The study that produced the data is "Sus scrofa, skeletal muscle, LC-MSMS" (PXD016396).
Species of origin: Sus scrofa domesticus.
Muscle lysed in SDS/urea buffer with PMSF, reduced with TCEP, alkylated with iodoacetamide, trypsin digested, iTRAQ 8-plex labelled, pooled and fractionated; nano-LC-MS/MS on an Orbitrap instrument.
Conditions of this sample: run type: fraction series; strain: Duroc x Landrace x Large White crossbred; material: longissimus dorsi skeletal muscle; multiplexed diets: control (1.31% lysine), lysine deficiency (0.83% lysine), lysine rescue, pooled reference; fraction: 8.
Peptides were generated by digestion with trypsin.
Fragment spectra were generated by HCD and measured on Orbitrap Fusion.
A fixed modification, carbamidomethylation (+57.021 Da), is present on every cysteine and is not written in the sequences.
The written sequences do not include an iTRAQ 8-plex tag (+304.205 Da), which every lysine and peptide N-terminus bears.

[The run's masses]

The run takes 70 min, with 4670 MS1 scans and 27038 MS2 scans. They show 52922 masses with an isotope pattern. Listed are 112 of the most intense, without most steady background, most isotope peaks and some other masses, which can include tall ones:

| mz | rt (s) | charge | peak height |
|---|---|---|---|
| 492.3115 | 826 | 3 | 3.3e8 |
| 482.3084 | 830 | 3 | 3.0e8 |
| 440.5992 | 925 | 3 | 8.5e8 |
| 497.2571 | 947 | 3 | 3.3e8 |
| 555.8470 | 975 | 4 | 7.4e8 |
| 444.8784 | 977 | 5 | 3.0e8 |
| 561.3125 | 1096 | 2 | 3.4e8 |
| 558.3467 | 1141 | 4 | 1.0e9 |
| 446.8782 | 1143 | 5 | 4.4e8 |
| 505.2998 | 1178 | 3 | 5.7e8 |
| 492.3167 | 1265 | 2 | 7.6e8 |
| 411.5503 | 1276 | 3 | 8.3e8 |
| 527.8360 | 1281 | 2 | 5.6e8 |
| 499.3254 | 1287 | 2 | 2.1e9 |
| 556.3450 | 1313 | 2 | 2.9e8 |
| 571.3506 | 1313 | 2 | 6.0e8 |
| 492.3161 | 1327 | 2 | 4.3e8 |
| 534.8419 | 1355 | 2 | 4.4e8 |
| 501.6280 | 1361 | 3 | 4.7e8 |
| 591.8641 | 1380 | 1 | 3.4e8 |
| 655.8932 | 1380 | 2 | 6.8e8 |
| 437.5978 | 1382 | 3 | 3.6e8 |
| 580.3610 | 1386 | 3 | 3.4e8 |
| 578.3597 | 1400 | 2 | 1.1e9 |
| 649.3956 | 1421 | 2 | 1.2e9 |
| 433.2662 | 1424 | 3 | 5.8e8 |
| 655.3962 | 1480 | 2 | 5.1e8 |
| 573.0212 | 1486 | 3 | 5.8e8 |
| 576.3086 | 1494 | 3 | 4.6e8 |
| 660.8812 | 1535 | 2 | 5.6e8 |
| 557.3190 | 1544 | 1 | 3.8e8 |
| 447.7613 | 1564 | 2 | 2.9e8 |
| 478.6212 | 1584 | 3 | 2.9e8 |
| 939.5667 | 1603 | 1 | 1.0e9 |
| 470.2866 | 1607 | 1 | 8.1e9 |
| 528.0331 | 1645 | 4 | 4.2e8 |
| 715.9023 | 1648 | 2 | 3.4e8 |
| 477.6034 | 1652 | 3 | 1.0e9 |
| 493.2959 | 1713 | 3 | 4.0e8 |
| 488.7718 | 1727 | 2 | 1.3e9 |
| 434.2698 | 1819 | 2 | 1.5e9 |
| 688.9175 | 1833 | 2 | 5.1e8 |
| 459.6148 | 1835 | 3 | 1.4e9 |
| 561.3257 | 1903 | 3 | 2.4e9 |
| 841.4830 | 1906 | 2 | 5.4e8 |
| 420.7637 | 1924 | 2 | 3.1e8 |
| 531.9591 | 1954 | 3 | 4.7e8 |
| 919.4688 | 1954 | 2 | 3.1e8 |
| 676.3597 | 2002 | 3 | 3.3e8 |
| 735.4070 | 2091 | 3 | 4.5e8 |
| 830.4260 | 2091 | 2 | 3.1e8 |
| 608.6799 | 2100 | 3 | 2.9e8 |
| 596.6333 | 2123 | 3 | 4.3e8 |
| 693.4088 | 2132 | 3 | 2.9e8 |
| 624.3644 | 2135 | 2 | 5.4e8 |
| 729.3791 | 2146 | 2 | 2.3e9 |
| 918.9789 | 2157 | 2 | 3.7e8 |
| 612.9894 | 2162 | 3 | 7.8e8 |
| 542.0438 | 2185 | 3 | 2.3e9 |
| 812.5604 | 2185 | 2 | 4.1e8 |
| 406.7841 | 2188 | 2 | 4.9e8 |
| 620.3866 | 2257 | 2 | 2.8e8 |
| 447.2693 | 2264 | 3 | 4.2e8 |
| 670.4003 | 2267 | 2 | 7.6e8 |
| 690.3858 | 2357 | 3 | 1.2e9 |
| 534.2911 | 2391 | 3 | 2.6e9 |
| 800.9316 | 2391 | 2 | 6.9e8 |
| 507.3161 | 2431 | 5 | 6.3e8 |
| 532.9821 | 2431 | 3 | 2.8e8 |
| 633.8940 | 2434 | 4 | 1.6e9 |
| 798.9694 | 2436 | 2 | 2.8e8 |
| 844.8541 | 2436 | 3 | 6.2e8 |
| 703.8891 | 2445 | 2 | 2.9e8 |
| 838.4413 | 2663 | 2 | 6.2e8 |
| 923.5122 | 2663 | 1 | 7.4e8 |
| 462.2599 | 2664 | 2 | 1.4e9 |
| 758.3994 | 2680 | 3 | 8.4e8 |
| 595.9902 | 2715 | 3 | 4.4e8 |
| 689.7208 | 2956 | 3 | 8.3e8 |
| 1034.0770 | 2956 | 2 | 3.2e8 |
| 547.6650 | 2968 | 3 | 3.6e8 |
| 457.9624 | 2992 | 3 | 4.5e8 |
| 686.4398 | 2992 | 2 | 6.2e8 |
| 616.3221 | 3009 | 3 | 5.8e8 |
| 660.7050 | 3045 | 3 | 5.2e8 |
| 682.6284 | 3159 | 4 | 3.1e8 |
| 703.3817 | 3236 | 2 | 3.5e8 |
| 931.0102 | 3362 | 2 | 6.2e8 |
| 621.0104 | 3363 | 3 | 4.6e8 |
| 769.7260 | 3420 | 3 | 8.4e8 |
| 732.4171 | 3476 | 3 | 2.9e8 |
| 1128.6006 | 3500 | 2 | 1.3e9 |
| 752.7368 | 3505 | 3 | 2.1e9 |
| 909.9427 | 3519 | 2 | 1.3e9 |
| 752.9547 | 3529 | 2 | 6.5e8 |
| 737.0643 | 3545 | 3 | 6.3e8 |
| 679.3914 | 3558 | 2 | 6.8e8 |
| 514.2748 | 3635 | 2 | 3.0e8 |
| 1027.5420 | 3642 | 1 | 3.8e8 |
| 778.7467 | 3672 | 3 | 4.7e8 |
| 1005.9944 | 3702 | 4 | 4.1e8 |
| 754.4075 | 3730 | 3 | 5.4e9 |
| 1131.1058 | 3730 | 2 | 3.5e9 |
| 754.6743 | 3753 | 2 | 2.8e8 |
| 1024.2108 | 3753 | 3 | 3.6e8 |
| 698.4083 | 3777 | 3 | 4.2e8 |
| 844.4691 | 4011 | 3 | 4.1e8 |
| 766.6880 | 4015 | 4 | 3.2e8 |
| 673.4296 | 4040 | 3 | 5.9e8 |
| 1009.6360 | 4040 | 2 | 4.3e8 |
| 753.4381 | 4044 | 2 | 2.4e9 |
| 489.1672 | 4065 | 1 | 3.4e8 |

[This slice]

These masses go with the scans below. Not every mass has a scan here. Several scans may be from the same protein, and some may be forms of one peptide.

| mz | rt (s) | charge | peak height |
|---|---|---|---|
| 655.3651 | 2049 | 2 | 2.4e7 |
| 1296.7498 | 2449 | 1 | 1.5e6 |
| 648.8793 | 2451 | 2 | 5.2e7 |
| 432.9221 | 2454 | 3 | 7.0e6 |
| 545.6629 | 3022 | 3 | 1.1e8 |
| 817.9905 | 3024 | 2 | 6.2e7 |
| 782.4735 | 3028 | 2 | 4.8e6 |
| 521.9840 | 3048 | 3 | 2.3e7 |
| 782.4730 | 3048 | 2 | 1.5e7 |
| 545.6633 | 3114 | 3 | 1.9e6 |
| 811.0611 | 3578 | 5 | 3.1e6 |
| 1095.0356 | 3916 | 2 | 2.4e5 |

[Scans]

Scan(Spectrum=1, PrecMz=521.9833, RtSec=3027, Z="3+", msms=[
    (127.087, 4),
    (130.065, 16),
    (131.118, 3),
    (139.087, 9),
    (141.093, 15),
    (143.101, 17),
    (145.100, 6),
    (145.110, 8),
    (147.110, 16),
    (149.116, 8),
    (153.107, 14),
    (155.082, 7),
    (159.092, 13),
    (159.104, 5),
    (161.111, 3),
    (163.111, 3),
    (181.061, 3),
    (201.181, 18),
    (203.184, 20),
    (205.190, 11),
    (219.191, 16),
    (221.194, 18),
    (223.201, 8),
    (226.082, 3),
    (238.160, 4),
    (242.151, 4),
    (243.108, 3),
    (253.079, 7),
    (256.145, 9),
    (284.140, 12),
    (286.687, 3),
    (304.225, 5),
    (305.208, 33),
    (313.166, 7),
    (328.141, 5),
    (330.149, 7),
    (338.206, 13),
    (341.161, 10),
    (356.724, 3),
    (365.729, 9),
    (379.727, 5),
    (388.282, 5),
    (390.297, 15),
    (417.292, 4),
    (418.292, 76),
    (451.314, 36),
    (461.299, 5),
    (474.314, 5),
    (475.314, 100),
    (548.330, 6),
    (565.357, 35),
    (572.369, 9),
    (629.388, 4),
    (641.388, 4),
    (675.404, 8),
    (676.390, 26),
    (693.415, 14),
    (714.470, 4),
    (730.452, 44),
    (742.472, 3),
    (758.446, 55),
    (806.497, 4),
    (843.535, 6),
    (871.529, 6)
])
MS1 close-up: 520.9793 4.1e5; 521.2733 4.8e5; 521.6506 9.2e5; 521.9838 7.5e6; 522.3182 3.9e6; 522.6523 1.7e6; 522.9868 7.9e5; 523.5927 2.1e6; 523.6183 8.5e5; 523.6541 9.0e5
Sequence: IGPWIQNK
Reliability: very high, 99%
Runners-up: none
From: F-actin cross-linking protein (ACTN2, F1RHL9)
Labelled peaks: y1 (451.314); y2 (565.357); y3 (693.415); y4 (806.497); b1 (418.292); b2 (475.314); b3 (572.369); b4 (758.446); b5 (871.529); y2-NH3 (548.330); y3-H2O (675.404); y3-NH3 (676.390); a1 (390.297); a4 (730.452); a5 (843.535); internal-GP-CO (127.087); internal-GP (155.082); internal-QN (243.108); internal-GPW (341.161); Imm-W (159.092); intact tag (305.208)

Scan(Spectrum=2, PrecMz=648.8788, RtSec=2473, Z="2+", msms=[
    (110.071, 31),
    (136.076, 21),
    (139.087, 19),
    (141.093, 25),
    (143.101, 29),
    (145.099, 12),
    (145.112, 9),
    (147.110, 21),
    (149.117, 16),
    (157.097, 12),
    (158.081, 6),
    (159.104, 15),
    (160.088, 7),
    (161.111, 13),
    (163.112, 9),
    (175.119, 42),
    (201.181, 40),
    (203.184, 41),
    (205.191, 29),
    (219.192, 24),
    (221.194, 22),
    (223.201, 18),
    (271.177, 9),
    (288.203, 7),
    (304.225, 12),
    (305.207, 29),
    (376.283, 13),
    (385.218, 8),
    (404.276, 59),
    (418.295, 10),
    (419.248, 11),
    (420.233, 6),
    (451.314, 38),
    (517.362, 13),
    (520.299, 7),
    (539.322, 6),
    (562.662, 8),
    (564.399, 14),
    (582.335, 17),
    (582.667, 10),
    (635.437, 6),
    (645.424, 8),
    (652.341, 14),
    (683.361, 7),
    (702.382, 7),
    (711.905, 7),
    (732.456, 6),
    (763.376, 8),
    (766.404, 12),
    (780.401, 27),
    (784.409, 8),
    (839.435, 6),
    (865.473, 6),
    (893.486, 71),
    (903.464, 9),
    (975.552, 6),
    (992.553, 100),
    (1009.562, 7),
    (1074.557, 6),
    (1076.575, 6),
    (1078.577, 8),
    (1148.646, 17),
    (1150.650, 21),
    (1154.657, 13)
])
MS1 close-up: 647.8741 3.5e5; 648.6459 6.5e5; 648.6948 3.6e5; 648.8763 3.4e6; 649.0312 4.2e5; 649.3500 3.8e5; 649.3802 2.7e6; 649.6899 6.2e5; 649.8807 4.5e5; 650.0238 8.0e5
Sequence: VIQSYNIR
Reliability: very high, 99%
Runners-up: none
From: F-actin cross-linking protein (ACTN2, F1RHL9)
Labelled peaks: y1 (175.119); y2 (288.203); y5 (652.341); y6 (780.401); y7 (893.486); b2 (517.362); b3 (645.424); b4 (732.456); b6 (1009.562); y2-NH3 (271.177); y3-NH3 (385.218); y6-NH3 (763.376); a1 (376.283); Imm-Y (136.076)

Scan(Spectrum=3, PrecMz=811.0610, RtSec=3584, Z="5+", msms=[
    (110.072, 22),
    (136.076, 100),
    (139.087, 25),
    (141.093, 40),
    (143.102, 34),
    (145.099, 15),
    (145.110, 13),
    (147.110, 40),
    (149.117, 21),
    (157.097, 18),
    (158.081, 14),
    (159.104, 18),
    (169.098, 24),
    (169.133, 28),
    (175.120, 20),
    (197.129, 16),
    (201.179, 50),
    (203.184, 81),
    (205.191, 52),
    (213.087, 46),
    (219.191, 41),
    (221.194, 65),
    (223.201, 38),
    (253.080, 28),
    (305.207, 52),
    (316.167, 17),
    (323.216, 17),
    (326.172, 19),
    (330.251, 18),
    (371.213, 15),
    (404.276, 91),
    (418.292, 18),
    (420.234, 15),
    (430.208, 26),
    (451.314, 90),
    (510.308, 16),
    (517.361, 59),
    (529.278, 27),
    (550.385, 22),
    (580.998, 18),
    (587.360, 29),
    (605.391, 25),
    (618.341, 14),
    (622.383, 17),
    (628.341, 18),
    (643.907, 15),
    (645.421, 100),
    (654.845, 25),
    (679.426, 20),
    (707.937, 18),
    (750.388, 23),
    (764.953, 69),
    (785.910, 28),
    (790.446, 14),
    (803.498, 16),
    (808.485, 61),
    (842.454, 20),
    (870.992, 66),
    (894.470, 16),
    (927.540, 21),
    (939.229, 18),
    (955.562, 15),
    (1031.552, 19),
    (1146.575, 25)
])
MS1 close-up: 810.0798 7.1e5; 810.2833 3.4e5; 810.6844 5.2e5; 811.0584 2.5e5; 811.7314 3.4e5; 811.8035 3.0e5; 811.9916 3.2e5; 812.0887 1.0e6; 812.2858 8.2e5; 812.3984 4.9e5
Sequence: none found

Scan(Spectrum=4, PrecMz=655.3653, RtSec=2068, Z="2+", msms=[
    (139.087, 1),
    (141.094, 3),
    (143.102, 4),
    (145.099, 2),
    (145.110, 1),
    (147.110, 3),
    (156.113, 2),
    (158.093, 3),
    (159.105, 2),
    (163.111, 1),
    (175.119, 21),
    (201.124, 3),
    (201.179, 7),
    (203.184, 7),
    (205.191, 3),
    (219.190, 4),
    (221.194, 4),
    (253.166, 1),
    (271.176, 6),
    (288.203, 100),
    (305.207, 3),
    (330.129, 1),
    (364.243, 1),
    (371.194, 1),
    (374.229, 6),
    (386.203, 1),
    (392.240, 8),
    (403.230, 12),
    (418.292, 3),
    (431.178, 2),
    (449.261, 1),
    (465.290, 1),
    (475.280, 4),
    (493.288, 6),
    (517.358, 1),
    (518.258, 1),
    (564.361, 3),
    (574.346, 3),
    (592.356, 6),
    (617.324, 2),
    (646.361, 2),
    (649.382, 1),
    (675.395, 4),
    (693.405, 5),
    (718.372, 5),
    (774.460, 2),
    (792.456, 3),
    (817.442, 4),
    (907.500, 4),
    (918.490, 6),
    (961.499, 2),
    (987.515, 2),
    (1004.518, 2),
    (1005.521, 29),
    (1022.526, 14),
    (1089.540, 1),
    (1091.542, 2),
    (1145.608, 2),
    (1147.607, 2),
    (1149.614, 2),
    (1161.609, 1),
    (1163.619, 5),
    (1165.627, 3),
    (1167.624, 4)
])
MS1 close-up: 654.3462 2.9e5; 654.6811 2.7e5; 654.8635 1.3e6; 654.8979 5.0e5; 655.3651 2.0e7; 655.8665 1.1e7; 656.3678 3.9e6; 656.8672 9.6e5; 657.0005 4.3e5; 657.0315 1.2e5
Sequence: STVTVDDIR
Reliability: very high, 99%
Runners-up: none
From: F-actin cross-linking protein (ACTN2, F1RHL9)
Labelled peaks: y1 (175.119); y2 (288.203); y3 (403.230); y4 (518.258); y5 (617.324); y6 (718.372); y7 (817.442); y8 (918.490); b1 (392.240); b2 (493.288); b3 (592.356); b4 (693.405); b6 (907.500); b7 (1022.526); y1-NH3 (158.093); y2-NH3 (271.176); y3-NH3 (386.203); b2-H2O (475.280); b3-H2O (574.346); b4-H2O (675.395); b5-H2O (774.460); b7-H2O (1004.518); a1 (364.243); a2 (465.290); a3 (564.361); precursor-H2O++ (646.361); internal-TV (201.124); internal-VDD (330.129); internal-TVDD (431.178)

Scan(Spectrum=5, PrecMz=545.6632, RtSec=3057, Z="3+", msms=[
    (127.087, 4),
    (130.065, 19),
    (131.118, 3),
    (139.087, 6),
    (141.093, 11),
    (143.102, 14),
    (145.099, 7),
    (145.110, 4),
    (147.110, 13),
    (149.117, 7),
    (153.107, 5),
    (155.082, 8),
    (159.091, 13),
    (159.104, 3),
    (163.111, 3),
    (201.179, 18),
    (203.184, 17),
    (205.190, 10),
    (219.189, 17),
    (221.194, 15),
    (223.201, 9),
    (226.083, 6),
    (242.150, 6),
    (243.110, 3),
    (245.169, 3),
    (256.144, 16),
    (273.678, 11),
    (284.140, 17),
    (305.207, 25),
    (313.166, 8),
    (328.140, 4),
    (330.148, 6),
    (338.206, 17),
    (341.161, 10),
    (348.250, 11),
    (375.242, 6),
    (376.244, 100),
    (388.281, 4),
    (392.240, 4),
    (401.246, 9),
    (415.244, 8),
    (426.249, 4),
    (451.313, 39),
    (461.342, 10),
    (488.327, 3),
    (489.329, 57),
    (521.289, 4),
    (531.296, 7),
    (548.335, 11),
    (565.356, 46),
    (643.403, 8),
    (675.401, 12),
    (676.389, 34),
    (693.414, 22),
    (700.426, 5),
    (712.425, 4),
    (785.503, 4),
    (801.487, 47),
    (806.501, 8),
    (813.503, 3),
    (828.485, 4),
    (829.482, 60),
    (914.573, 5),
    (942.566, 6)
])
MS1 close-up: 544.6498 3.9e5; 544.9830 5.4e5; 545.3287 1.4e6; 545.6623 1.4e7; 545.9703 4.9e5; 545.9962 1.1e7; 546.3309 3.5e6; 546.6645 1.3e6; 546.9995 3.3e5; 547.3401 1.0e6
Relative to scan 1, this peptide measures about 71.04 Da heavier. Shared peaks include scan 1's y1, y2, y3 and y4. Moved by the same mass: scan 1's b1 to 489.329 (b2 here), b3 to 643.403 (b4 here), b4 to 829.482 (b5 here), b5 to 942.566 (b6 here).
Sequence: AIGPWIQNK
Reliability: very high, 99%
Runners-up: none
From: F-actin cross-linking protein (ACTN2, F1RHL9)
Labelled peaks: y1 (451.313); y2 (565.356); y3 (693.414); y4 (806.501); b1 (376.244); b2 (489.329); b4 (643.403); b5 (829.482); b6 (942.566); y2-NH3 (548.335); y3-H2O (675.401); y3-NH3 (676.389); a1 (348.250); a2 (461.342); a5 (801.487); a6 (914.573); internal-GP-CO (127.087); internal-GP (155.082); internal-IQ (242.150); internal-GPW (341.161); Imm-W (159.091)

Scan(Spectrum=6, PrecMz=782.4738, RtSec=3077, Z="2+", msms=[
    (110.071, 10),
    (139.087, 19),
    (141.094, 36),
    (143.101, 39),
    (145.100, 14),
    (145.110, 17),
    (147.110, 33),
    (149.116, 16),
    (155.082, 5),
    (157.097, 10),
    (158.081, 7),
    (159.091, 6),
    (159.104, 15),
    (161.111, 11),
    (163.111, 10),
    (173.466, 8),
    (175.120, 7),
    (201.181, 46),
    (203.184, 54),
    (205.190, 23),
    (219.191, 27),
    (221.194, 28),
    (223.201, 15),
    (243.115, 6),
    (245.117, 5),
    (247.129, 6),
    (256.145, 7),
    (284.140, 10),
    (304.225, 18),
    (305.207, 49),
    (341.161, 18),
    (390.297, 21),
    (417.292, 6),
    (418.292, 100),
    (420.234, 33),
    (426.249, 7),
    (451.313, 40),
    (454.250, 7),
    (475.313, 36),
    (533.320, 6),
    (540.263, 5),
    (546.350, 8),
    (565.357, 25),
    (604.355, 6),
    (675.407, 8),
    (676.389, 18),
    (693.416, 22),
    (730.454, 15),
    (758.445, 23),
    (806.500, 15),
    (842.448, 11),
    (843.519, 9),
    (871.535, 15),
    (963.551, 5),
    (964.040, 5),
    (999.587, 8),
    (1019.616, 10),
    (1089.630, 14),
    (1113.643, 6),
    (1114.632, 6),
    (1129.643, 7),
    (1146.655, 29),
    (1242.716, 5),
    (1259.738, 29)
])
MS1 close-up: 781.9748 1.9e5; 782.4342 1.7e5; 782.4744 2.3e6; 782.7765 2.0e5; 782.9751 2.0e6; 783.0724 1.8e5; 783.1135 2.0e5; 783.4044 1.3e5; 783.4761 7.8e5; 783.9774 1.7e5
Same neutral mass as scan 1, at another charge. The peaks in common include scan 1's b1, b2, b4, b5, y1, y2, y3 and y4.
Sequence: IGPWIQNK
Reliability: very high, 99%
Runners-up: none
From: F-actin cross-linking protein (ACTN2, F1RHL9)
Labelled peaks: y1 (451.313); y2 (565.357); y3 (693.416); y4 (806.500); y6 (1089.630); y7 (1146.655); b1 (418.292); b2 (475.313); b4 (758.445); b5 (871.535); b6 (999.587); b7 (1113.643); y3-H2O (675.407); y3-NH3 (676.389); y7-NH3 (1129.643); a1 (390.297); a4 (730.454); internal-GPW (341.161); Imm-W (159.091)

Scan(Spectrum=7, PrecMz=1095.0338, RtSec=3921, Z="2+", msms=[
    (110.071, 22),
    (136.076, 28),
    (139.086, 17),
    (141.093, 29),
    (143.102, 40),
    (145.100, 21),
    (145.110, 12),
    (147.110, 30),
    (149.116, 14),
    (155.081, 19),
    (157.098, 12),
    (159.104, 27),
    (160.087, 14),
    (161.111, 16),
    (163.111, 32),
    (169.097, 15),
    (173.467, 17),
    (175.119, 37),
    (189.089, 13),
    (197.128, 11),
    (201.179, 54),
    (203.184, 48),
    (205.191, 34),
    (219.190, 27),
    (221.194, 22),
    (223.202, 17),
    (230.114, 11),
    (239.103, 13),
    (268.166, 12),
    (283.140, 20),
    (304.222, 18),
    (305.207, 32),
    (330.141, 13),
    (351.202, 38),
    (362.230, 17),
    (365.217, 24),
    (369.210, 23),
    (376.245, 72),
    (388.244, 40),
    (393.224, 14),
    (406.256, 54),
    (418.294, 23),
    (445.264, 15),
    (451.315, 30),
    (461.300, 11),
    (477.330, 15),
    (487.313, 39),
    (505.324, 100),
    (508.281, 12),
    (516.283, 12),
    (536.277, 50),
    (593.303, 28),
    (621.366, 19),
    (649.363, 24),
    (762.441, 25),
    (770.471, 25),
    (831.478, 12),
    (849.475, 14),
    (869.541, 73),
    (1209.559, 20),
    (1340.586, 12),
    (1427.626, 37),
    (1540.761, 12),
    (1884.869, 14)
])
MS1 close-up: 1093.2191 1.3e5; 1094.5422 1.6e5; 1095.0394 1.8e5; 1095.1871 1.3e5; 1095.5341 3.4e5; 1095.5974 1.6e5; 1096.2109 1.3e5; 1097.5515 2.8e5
Sequence: ACLISMGYD(-h2o)LGEAEFAR
Reliability: low, 50%
Runners-up: ACLISMGYDLGE(-h2o)AEFAR - very low, 35%
These differ only in where the modification sits.
From: F-actin cross-linking protein (ACTN2, F1RHL9)
Labelled peaks (first sequence): y1 (175.119); y3 (393.224); y5 (593.303); y11 (1209.559); y12 (1340.586); y13 (1427.626); b1 (376.245); b2 (536.277); b3 (649.363); b4 (762.441); b5 (849.475); b5-H2O (831.478); a2 (508.281); a3 (621.366); Imm-Y (136.076)

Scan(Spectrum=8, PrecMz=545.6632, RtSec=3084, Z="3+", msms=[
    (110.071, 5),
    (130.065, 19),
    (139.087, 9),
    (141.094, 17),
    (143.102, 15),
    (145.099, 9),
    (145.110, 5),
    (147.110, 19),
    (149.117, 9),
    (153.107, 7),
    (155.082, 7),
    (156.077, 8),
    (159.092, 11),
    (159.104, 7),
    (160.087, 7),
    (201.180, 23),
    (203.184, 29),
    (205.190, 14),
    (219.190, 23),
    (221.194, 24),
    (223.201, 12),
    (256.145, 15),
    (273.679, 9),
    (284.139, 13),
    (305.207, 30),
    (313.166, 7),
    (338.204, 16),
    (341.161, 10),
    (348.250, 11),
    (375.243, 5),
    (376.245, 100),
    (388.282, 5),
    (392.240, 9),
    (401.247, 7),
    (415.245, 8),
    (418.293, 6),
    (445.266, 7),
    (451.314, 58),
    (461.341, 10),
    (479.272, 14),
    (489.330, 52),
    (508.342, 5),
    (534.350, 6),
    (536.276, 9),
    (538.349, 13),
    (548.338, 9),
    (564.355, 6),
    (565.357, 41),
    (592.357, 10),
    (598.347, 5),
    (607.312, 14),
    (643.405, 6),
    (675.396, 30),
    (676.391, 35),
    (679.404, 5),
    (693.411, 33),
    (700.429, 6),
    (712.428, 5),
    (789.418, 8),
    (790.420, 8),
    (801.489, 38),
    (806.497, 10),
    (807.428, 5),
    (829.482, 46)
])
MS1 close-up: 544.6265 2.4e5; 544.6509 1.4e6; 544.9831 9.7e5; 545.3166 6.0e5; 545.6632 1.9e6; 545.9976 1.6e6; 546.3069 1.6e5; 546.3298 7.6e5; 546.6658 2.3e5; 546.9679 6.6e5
The same precursor as scan 5 and at about the same time. Recurring here: scan 5's b1, b2, b4, b5, y1, y2, y3 and y4.
Sequence: AIGPWIQNK
Reliability: very high, 99%
Runners-up: none
From: F-actin cross-linking protein (ACTN2, F1RHL9)
Labelled peaks: y1 (451.314); y2 (565.357); y3 (693.411); y4 (806.497); b1 (376.245); b2 (489.330); b4 (643.405); b5 (829.482); y2-NH3 (548.338); y3-NH3 (676.391); a1 (348.250); a2 (461.341); a5 (801.489); internal-GP (155.082); internal-PW (284.139); Imm-W (159.092); intact tag (305.207)

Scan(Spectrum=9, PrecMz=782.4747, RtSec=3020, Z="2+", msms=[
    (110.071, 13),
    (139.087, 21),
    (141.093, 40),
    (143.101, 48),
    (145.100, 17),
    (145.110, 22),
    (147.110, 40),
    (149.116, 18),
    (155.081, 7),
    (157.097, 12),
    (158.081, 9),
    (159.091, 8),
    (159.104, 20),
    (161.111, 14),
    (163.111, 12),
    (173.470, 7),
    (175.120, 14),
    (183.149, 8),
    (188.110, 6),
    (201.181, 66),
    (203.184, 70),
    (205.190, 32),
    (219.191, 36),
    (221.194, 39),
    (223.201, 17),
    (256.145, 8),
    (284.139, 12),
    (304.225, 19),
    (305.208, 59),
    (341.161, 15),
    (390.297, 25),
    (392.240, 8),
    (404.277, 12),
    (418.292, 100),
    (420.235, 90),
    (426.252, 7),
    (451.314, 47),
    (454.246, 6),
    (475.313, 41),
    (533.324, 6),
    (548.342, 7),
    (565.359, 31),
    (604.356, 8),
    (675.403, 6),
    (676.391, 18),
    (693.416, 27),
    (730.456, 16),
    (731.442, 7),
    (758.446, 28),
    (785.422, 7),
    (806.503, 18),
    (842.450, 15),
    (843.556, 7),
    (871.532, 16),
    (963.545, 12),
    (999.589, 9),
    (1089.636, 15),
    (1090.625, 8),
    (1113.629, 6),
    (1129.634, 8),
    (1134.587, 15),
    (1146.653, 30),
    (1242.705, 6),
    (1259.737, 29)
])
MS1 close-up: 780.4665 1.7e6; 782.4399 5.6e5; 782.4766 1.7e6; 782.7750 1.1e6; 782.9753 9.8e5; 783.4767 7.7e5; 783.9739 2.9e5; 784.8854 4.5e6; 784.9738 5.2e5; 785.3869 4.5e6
Same precursor as scan 6. Shared peaks include that scan's b6, b7, y1, y2, y3, y4, y6 and y7.
Sequence: IGPWIQNK
Reliability: very high, 99%
Runners-up: none
From: F-actin cross-linking protein (ACTN2, F1RHL9)
Labelled peaks: y1 (451.314); y2 (565.359); y3 (693.416); y4 (806.503); y6 (1089.636); y7 (1146.653); b1 (418.292); b2 (475.313); b4 (758.446); b5 (871.532); b6 (999.589); b7 (1113.629); y3-H2O (675.403); y3-NH3 (676.391); y7-NH3 (1129.634); a1 (390.297); a4 (730.456); internal-GPW (341.161); internal-GPWI (454.246); Imm-W (159.091)

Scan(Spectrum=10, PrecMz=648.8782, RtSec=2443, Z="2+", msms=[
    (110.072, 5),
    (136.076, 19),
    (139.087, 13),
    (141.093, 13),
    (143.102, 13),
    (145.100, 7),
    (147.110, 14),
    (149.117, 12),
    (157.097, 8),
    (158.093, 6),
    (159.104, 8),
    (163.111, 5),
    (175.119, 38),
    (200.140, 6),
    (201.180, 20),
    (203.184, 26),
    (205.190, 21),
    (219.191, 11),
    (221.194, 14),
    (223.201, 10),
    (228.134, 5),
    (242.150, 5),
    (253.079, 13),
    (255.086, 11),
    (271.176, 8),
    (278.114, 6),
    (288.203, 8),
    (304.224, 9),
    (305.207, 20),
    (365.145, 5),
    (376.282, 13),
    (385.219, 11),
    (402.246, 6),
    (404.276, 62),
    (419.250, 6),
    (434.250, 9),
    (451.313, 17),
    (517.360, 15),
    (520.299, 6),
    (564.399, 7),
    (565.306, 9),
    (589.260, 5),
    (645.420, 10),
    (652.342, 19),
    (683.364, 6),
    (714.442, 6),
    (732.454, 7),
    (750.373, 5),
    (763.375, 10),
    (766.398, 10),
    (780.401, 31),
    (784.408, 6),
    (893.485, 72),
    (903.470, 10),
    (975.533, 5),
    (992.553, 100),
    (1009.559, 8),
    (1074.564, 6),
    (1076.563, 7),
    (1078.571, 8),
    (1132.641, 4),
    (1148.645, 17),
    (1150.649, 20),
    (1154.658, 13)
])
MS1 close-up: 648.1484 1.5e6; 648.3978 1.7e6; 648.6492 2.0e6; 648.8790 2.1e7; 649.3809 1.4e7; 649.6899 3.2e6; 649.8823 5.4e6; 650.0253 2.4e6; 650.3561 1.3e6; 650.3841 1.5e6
Same precursor as scan 2 and at about the same time. Recurring here: scan 2's b3, b4, b6, y1, y2, y5, y6 and y7.
Sequence: VIQSYNIR
Reliability: very high, 99%
Runners-up: none
From: F-actin cross-linking protein (ACTN2, F1RHL9)
Labelled peaks: y1 (175.119); y2 (288.203); y3 (402.246); y4 (565.306); y5 (652.342); y6 (780.401); y7 (893.485); b1 (404.276); b2 (517.360); b3 (645.420); b4 (732.454); b6 (1009.559); y1-NH3 (158.093); y2-NH3 (271.176); y3-NH3 (385.219); y6-NH3 (763.375); b4-H2O (714.442); a1 (376.282); internal-NI-CO (200.140); internal-NI (228.134); internal-IQ (242.150); internal-YN (278.114); internal-SYN (365.145); Imm-Y (136.076)

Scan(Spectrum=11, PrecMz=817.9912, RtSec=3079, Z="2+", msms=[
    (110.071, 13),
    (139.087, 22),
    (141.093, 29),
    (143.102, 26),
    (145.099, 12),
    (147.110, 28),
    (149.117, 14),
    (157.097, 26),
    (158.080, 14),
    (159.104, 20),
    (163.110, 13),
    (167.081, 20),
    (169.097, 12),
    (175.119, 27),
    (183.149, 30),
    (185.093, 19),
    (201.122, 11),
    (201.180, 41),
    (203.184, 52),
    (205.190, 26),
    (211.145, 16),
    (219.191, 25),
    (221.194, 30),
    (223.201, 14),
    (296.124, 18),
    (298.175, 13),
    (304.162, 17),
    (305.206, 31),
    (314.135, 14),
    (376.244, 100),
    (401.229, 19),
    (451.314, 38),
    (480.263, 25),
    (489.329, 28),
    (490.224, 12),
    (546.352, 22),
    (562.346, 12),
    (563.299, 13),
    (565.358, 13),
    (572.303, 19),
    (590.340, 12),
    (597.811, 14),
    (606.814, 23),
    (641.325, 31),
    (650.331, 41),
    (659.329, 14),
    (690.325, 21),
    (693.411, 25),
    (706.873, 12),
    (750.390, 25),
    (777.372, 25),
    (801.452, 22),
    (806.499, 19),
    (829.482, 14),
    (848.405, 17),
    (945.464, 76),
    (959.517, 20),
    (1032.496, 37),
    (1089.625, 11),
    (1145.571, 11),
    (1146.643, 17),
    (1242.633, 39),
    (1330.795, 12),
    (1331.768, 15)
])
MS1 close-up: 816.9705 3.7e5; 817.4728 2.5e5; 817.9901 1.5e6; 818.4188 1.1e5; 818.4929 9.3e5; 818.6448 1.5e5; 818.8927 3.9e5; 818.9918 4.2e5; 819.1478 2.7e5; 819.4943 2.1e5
Same neutral mass as scan 5, at another charge and at about the same time. The peaks in common include that scan's b1, b2, b5, y1, y2, y3 and y4.
Sequence: AIGPWIQNK
Reliability: very high, 99%
Runners-up: none
From: F-actin cross-linking protein (ACTN2, F1RHL9)
Labelled peaks: y1 (451.314); y2 (565.358); y3 (693.411); y4 (806.499); y6 (1089.625); y7 (1146.643); b1 (376.244); b2 (489.329); b3 (546.352); b5 (829.482)

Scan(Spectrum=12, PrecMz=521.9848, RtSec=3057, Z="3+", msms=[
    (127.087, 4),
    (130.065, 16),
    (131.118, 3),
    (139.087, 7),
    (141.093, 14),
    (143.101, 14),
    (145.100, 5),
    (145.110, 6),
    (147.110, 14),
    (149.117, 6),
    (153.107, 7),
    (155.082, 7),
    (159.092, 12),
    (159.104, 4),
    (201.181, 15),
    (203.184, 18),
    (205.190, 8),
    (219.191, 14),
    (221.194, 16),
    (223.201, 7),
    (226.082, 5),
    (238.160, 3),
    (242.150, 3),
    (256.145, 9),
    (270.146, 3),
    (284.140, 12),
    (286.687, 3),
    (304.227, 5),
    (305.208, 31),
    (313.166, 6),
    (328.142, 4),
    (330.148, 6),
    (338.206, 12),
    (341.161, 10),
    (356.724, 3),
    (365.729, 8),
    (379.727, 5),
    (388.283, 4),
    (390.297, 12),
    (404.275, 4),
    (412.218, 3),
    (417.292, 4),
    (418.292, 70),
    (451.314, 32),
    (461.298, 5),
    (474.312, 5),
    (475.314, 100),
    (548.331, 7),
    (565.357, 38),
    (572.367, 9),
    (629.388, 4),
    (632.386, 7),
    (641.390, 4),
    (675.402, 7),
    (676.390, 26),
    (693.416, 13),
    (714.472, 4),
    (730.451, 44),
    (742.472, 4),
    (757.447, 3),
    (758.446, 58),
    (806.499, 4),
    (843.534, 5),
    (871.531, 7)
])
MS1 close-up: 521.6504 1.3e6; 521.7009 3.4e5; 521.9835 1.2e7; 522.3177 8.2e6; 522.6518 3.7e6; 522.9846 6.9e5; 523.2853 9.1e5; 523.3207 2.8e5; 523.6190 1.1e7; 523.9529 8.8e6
The same neutral mass as scan 6, at another charge and at about the same time. Shared peaks include scan 6's b1, b2, b4, b5, y1, y2, y3 and y4.
Sequence: IGPWIQNK
Reliability: very high, 99%
Runners-up: none
From: F-actin cross-linking protein (ACTN2, F1RHL9)
Labelled peaks: y1 (451.314); y2 (565.357); y3 (693.416); y4 (806.499); b1 (418.292); b2 (475.314); b3 (572.367); b4 (758.446); b5 (871.531); y2-NH3 (548.331); y3-H2O (675.402); y3-NH3 (676.390); a1 (390.297); a4 (730.451); a5 (843.534); internal-GP-CO (127.087); internal-GP (155.082); internal-IQ (242.150); internal-PW-CO (256.145); internal-PW (284.140); internal-GPW (341.161); Imm-W (159.092)

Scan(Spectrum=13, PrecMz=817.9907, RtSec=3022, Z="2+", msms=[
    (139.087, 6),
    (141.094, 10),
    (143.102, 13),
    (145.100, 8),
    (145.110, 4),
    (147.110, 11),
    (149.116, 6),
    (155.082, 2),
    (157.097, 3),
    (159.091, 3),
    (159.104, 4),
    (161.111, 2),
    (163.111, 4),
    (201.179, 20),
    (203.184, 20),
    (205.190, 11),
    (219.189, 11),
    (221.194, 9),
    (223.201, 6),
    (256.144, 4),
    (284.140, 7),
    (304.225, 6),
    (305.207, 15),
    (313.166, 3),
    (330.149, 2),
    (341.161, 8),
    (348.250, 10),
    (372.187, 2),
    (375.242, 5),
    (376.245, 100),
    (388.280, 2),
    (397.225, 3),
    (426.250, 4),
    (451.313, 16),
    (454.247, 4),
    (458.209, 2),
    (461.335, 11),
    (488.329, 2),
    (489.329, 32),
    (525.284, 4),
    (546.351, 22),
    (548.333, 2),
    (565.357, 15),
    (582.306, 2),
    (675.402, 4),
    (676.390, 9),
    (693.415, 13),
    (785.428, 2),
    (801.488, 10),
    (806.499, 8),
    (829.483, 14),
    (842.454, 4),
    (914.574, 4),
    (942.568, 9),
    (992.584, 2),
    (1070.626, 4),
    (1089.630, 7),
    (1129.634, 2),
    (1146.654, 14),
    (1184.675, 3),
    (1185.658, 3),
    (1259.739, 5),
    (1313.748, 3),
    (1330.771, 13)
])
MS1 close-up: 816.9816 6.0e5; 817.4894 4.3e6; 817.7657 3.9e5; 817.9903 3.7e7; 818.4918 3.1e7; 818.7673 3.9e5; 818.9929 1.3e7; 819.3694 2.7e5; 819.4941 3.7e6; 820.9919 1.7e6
Same neutral mass as scan 5, in a different charge state. Shared peaks include that scan's b1, b2, b5, b6, y1, y2, y3 and y4.
Sequence: AIGPWIQNK
Reliability: very high, 99%
Runners-up: none
From: F-actin cross-linking protein (ACTN2, F1RHL9)
Labelled peaks: y1 (451.313); y2 (565.357); y3 (693.415); y4 (806.499); y5 (992.584); y6 (1089.630); y7 (1146.654); y8 (1259.739); b1 (376.245); b2 (489.329); b3 (546.351); b5 (829.483); b6 (942.568); b7 (1070.626); b8 (1184.675); y2-NH3 (548.333); y3-H2O (675.402); y3-NH3 (676.390); y7-NH3 (1129.634); a1 (348.250); a2 (461.335); a5 (801.488); a6 (914.574); internal-GP (155.082); internal-PW-CO (256.144); internal-PW (284.140); internal-GPW (341.161); internal-PWI (397.225); Imm-W (159.091)

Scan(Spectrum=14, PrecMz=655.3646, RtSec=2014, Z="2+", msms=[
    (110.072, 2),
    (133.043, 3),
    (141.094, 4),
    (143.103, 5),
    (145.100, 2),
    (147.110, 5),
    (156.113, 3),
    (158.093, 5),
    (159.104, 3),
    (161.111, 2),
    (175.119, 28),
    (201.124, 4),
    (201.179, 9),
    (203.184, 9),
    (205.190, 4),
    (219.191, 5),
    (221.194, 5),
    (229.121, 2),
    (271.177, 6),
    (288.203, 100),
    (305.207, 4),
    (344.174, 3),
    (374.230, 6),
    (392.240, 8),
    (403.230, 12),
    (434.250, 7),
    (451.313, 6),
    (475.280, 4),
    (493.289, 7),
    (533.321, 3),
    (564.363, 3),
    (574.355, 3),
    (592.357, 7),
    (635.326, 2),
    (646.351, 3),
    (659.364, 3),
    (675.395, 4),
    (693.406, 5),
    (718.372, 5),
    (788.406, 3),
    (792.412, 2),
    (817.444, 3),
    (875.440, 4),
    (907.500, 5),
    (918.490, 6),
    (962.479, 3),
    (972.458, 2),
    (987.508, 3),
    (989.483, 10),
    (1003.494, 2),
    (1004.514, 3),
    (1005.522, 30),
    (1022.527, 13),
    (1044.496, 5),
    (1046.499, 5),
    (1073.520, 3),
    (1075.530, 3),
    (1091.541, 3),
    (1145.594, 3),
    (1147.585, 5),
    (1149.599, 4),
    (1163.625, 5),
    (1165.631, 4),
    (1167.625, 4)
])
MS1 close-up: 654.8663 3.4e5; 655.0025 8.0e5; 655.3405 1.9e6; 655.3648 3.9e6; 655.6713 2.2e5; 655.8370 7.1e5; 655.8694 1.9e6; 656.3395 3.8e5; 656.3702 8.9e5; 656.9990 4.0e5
The same precursor as scan 4. The peaks in common include scan 4's b6, b7, y1, y2, y3, y6, y7 and y8.
Sequence: STVTVDDIR
Reliability: very high, 99%
Runners-up: none
From: F-actin cross-linking protein (ACTN2, F1RHL9)
Labelled peaks: y1 (175.119); y2 (288.203); y3 (403.230); y6 (718.372); y7 (817.444); y8 (918.490); b1 (392.240); b2 (493.289); b3 (592.357); b4 (693.406); b6 (907.500); b7 (1022.527); y1-NH3 (158.093); y2-NH3 (271.177); b2-H2O (475.280); b3-H2O (574.355); b4-H2O (675.395); b7-H2O (1004.514); a3 (564.363); precursor-H2O++ (646.351); internal-TV (201.124)

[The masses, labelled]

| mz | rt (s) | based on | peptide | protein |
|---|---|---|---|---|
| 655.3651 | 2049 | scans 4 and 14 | STVTVDDIR | ACTN2 |
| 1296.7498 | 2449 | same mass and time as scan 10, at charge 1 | VIQSYNIR | ACTN2 |
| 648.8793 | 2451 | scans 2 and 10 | VIQSYNIR | ACTN2 |
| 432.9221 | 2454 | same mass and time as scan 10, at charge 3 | VIQSYNIR | ACTN2 |
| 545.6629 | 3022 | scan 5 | AIGPWIQNK | ACTN2 |
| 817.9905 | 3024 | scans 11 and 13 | AIGPWIQNK | ACTN2 |
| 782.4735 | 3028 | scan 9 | IGPWIQNK | ACTN2 |
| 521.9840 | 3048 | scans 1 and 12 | IGPWIQNK | ACTN2 |
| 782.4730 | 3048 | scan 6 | IGPWIQNK | ACTN2 |
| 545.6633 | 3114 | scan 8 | AIGPWIQNK | ACTN2 |
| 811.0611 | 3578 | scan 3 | unknown | - |
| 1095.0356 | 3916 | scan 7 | ACLISMGYD(-h2o)LGEAEFAR (site uncertain) | ACTN2 |

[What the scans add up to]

- Scans 1, 2, 4, 5, 6, 7, 8, 9, 10, 11, 12, 13 and 14: 5 peptides of F-actin cross-linking protein (ACTN2, F1RHL9). These scans cover residues 585-592, 600-608, 648-656 and 780-796 of its 894 residues.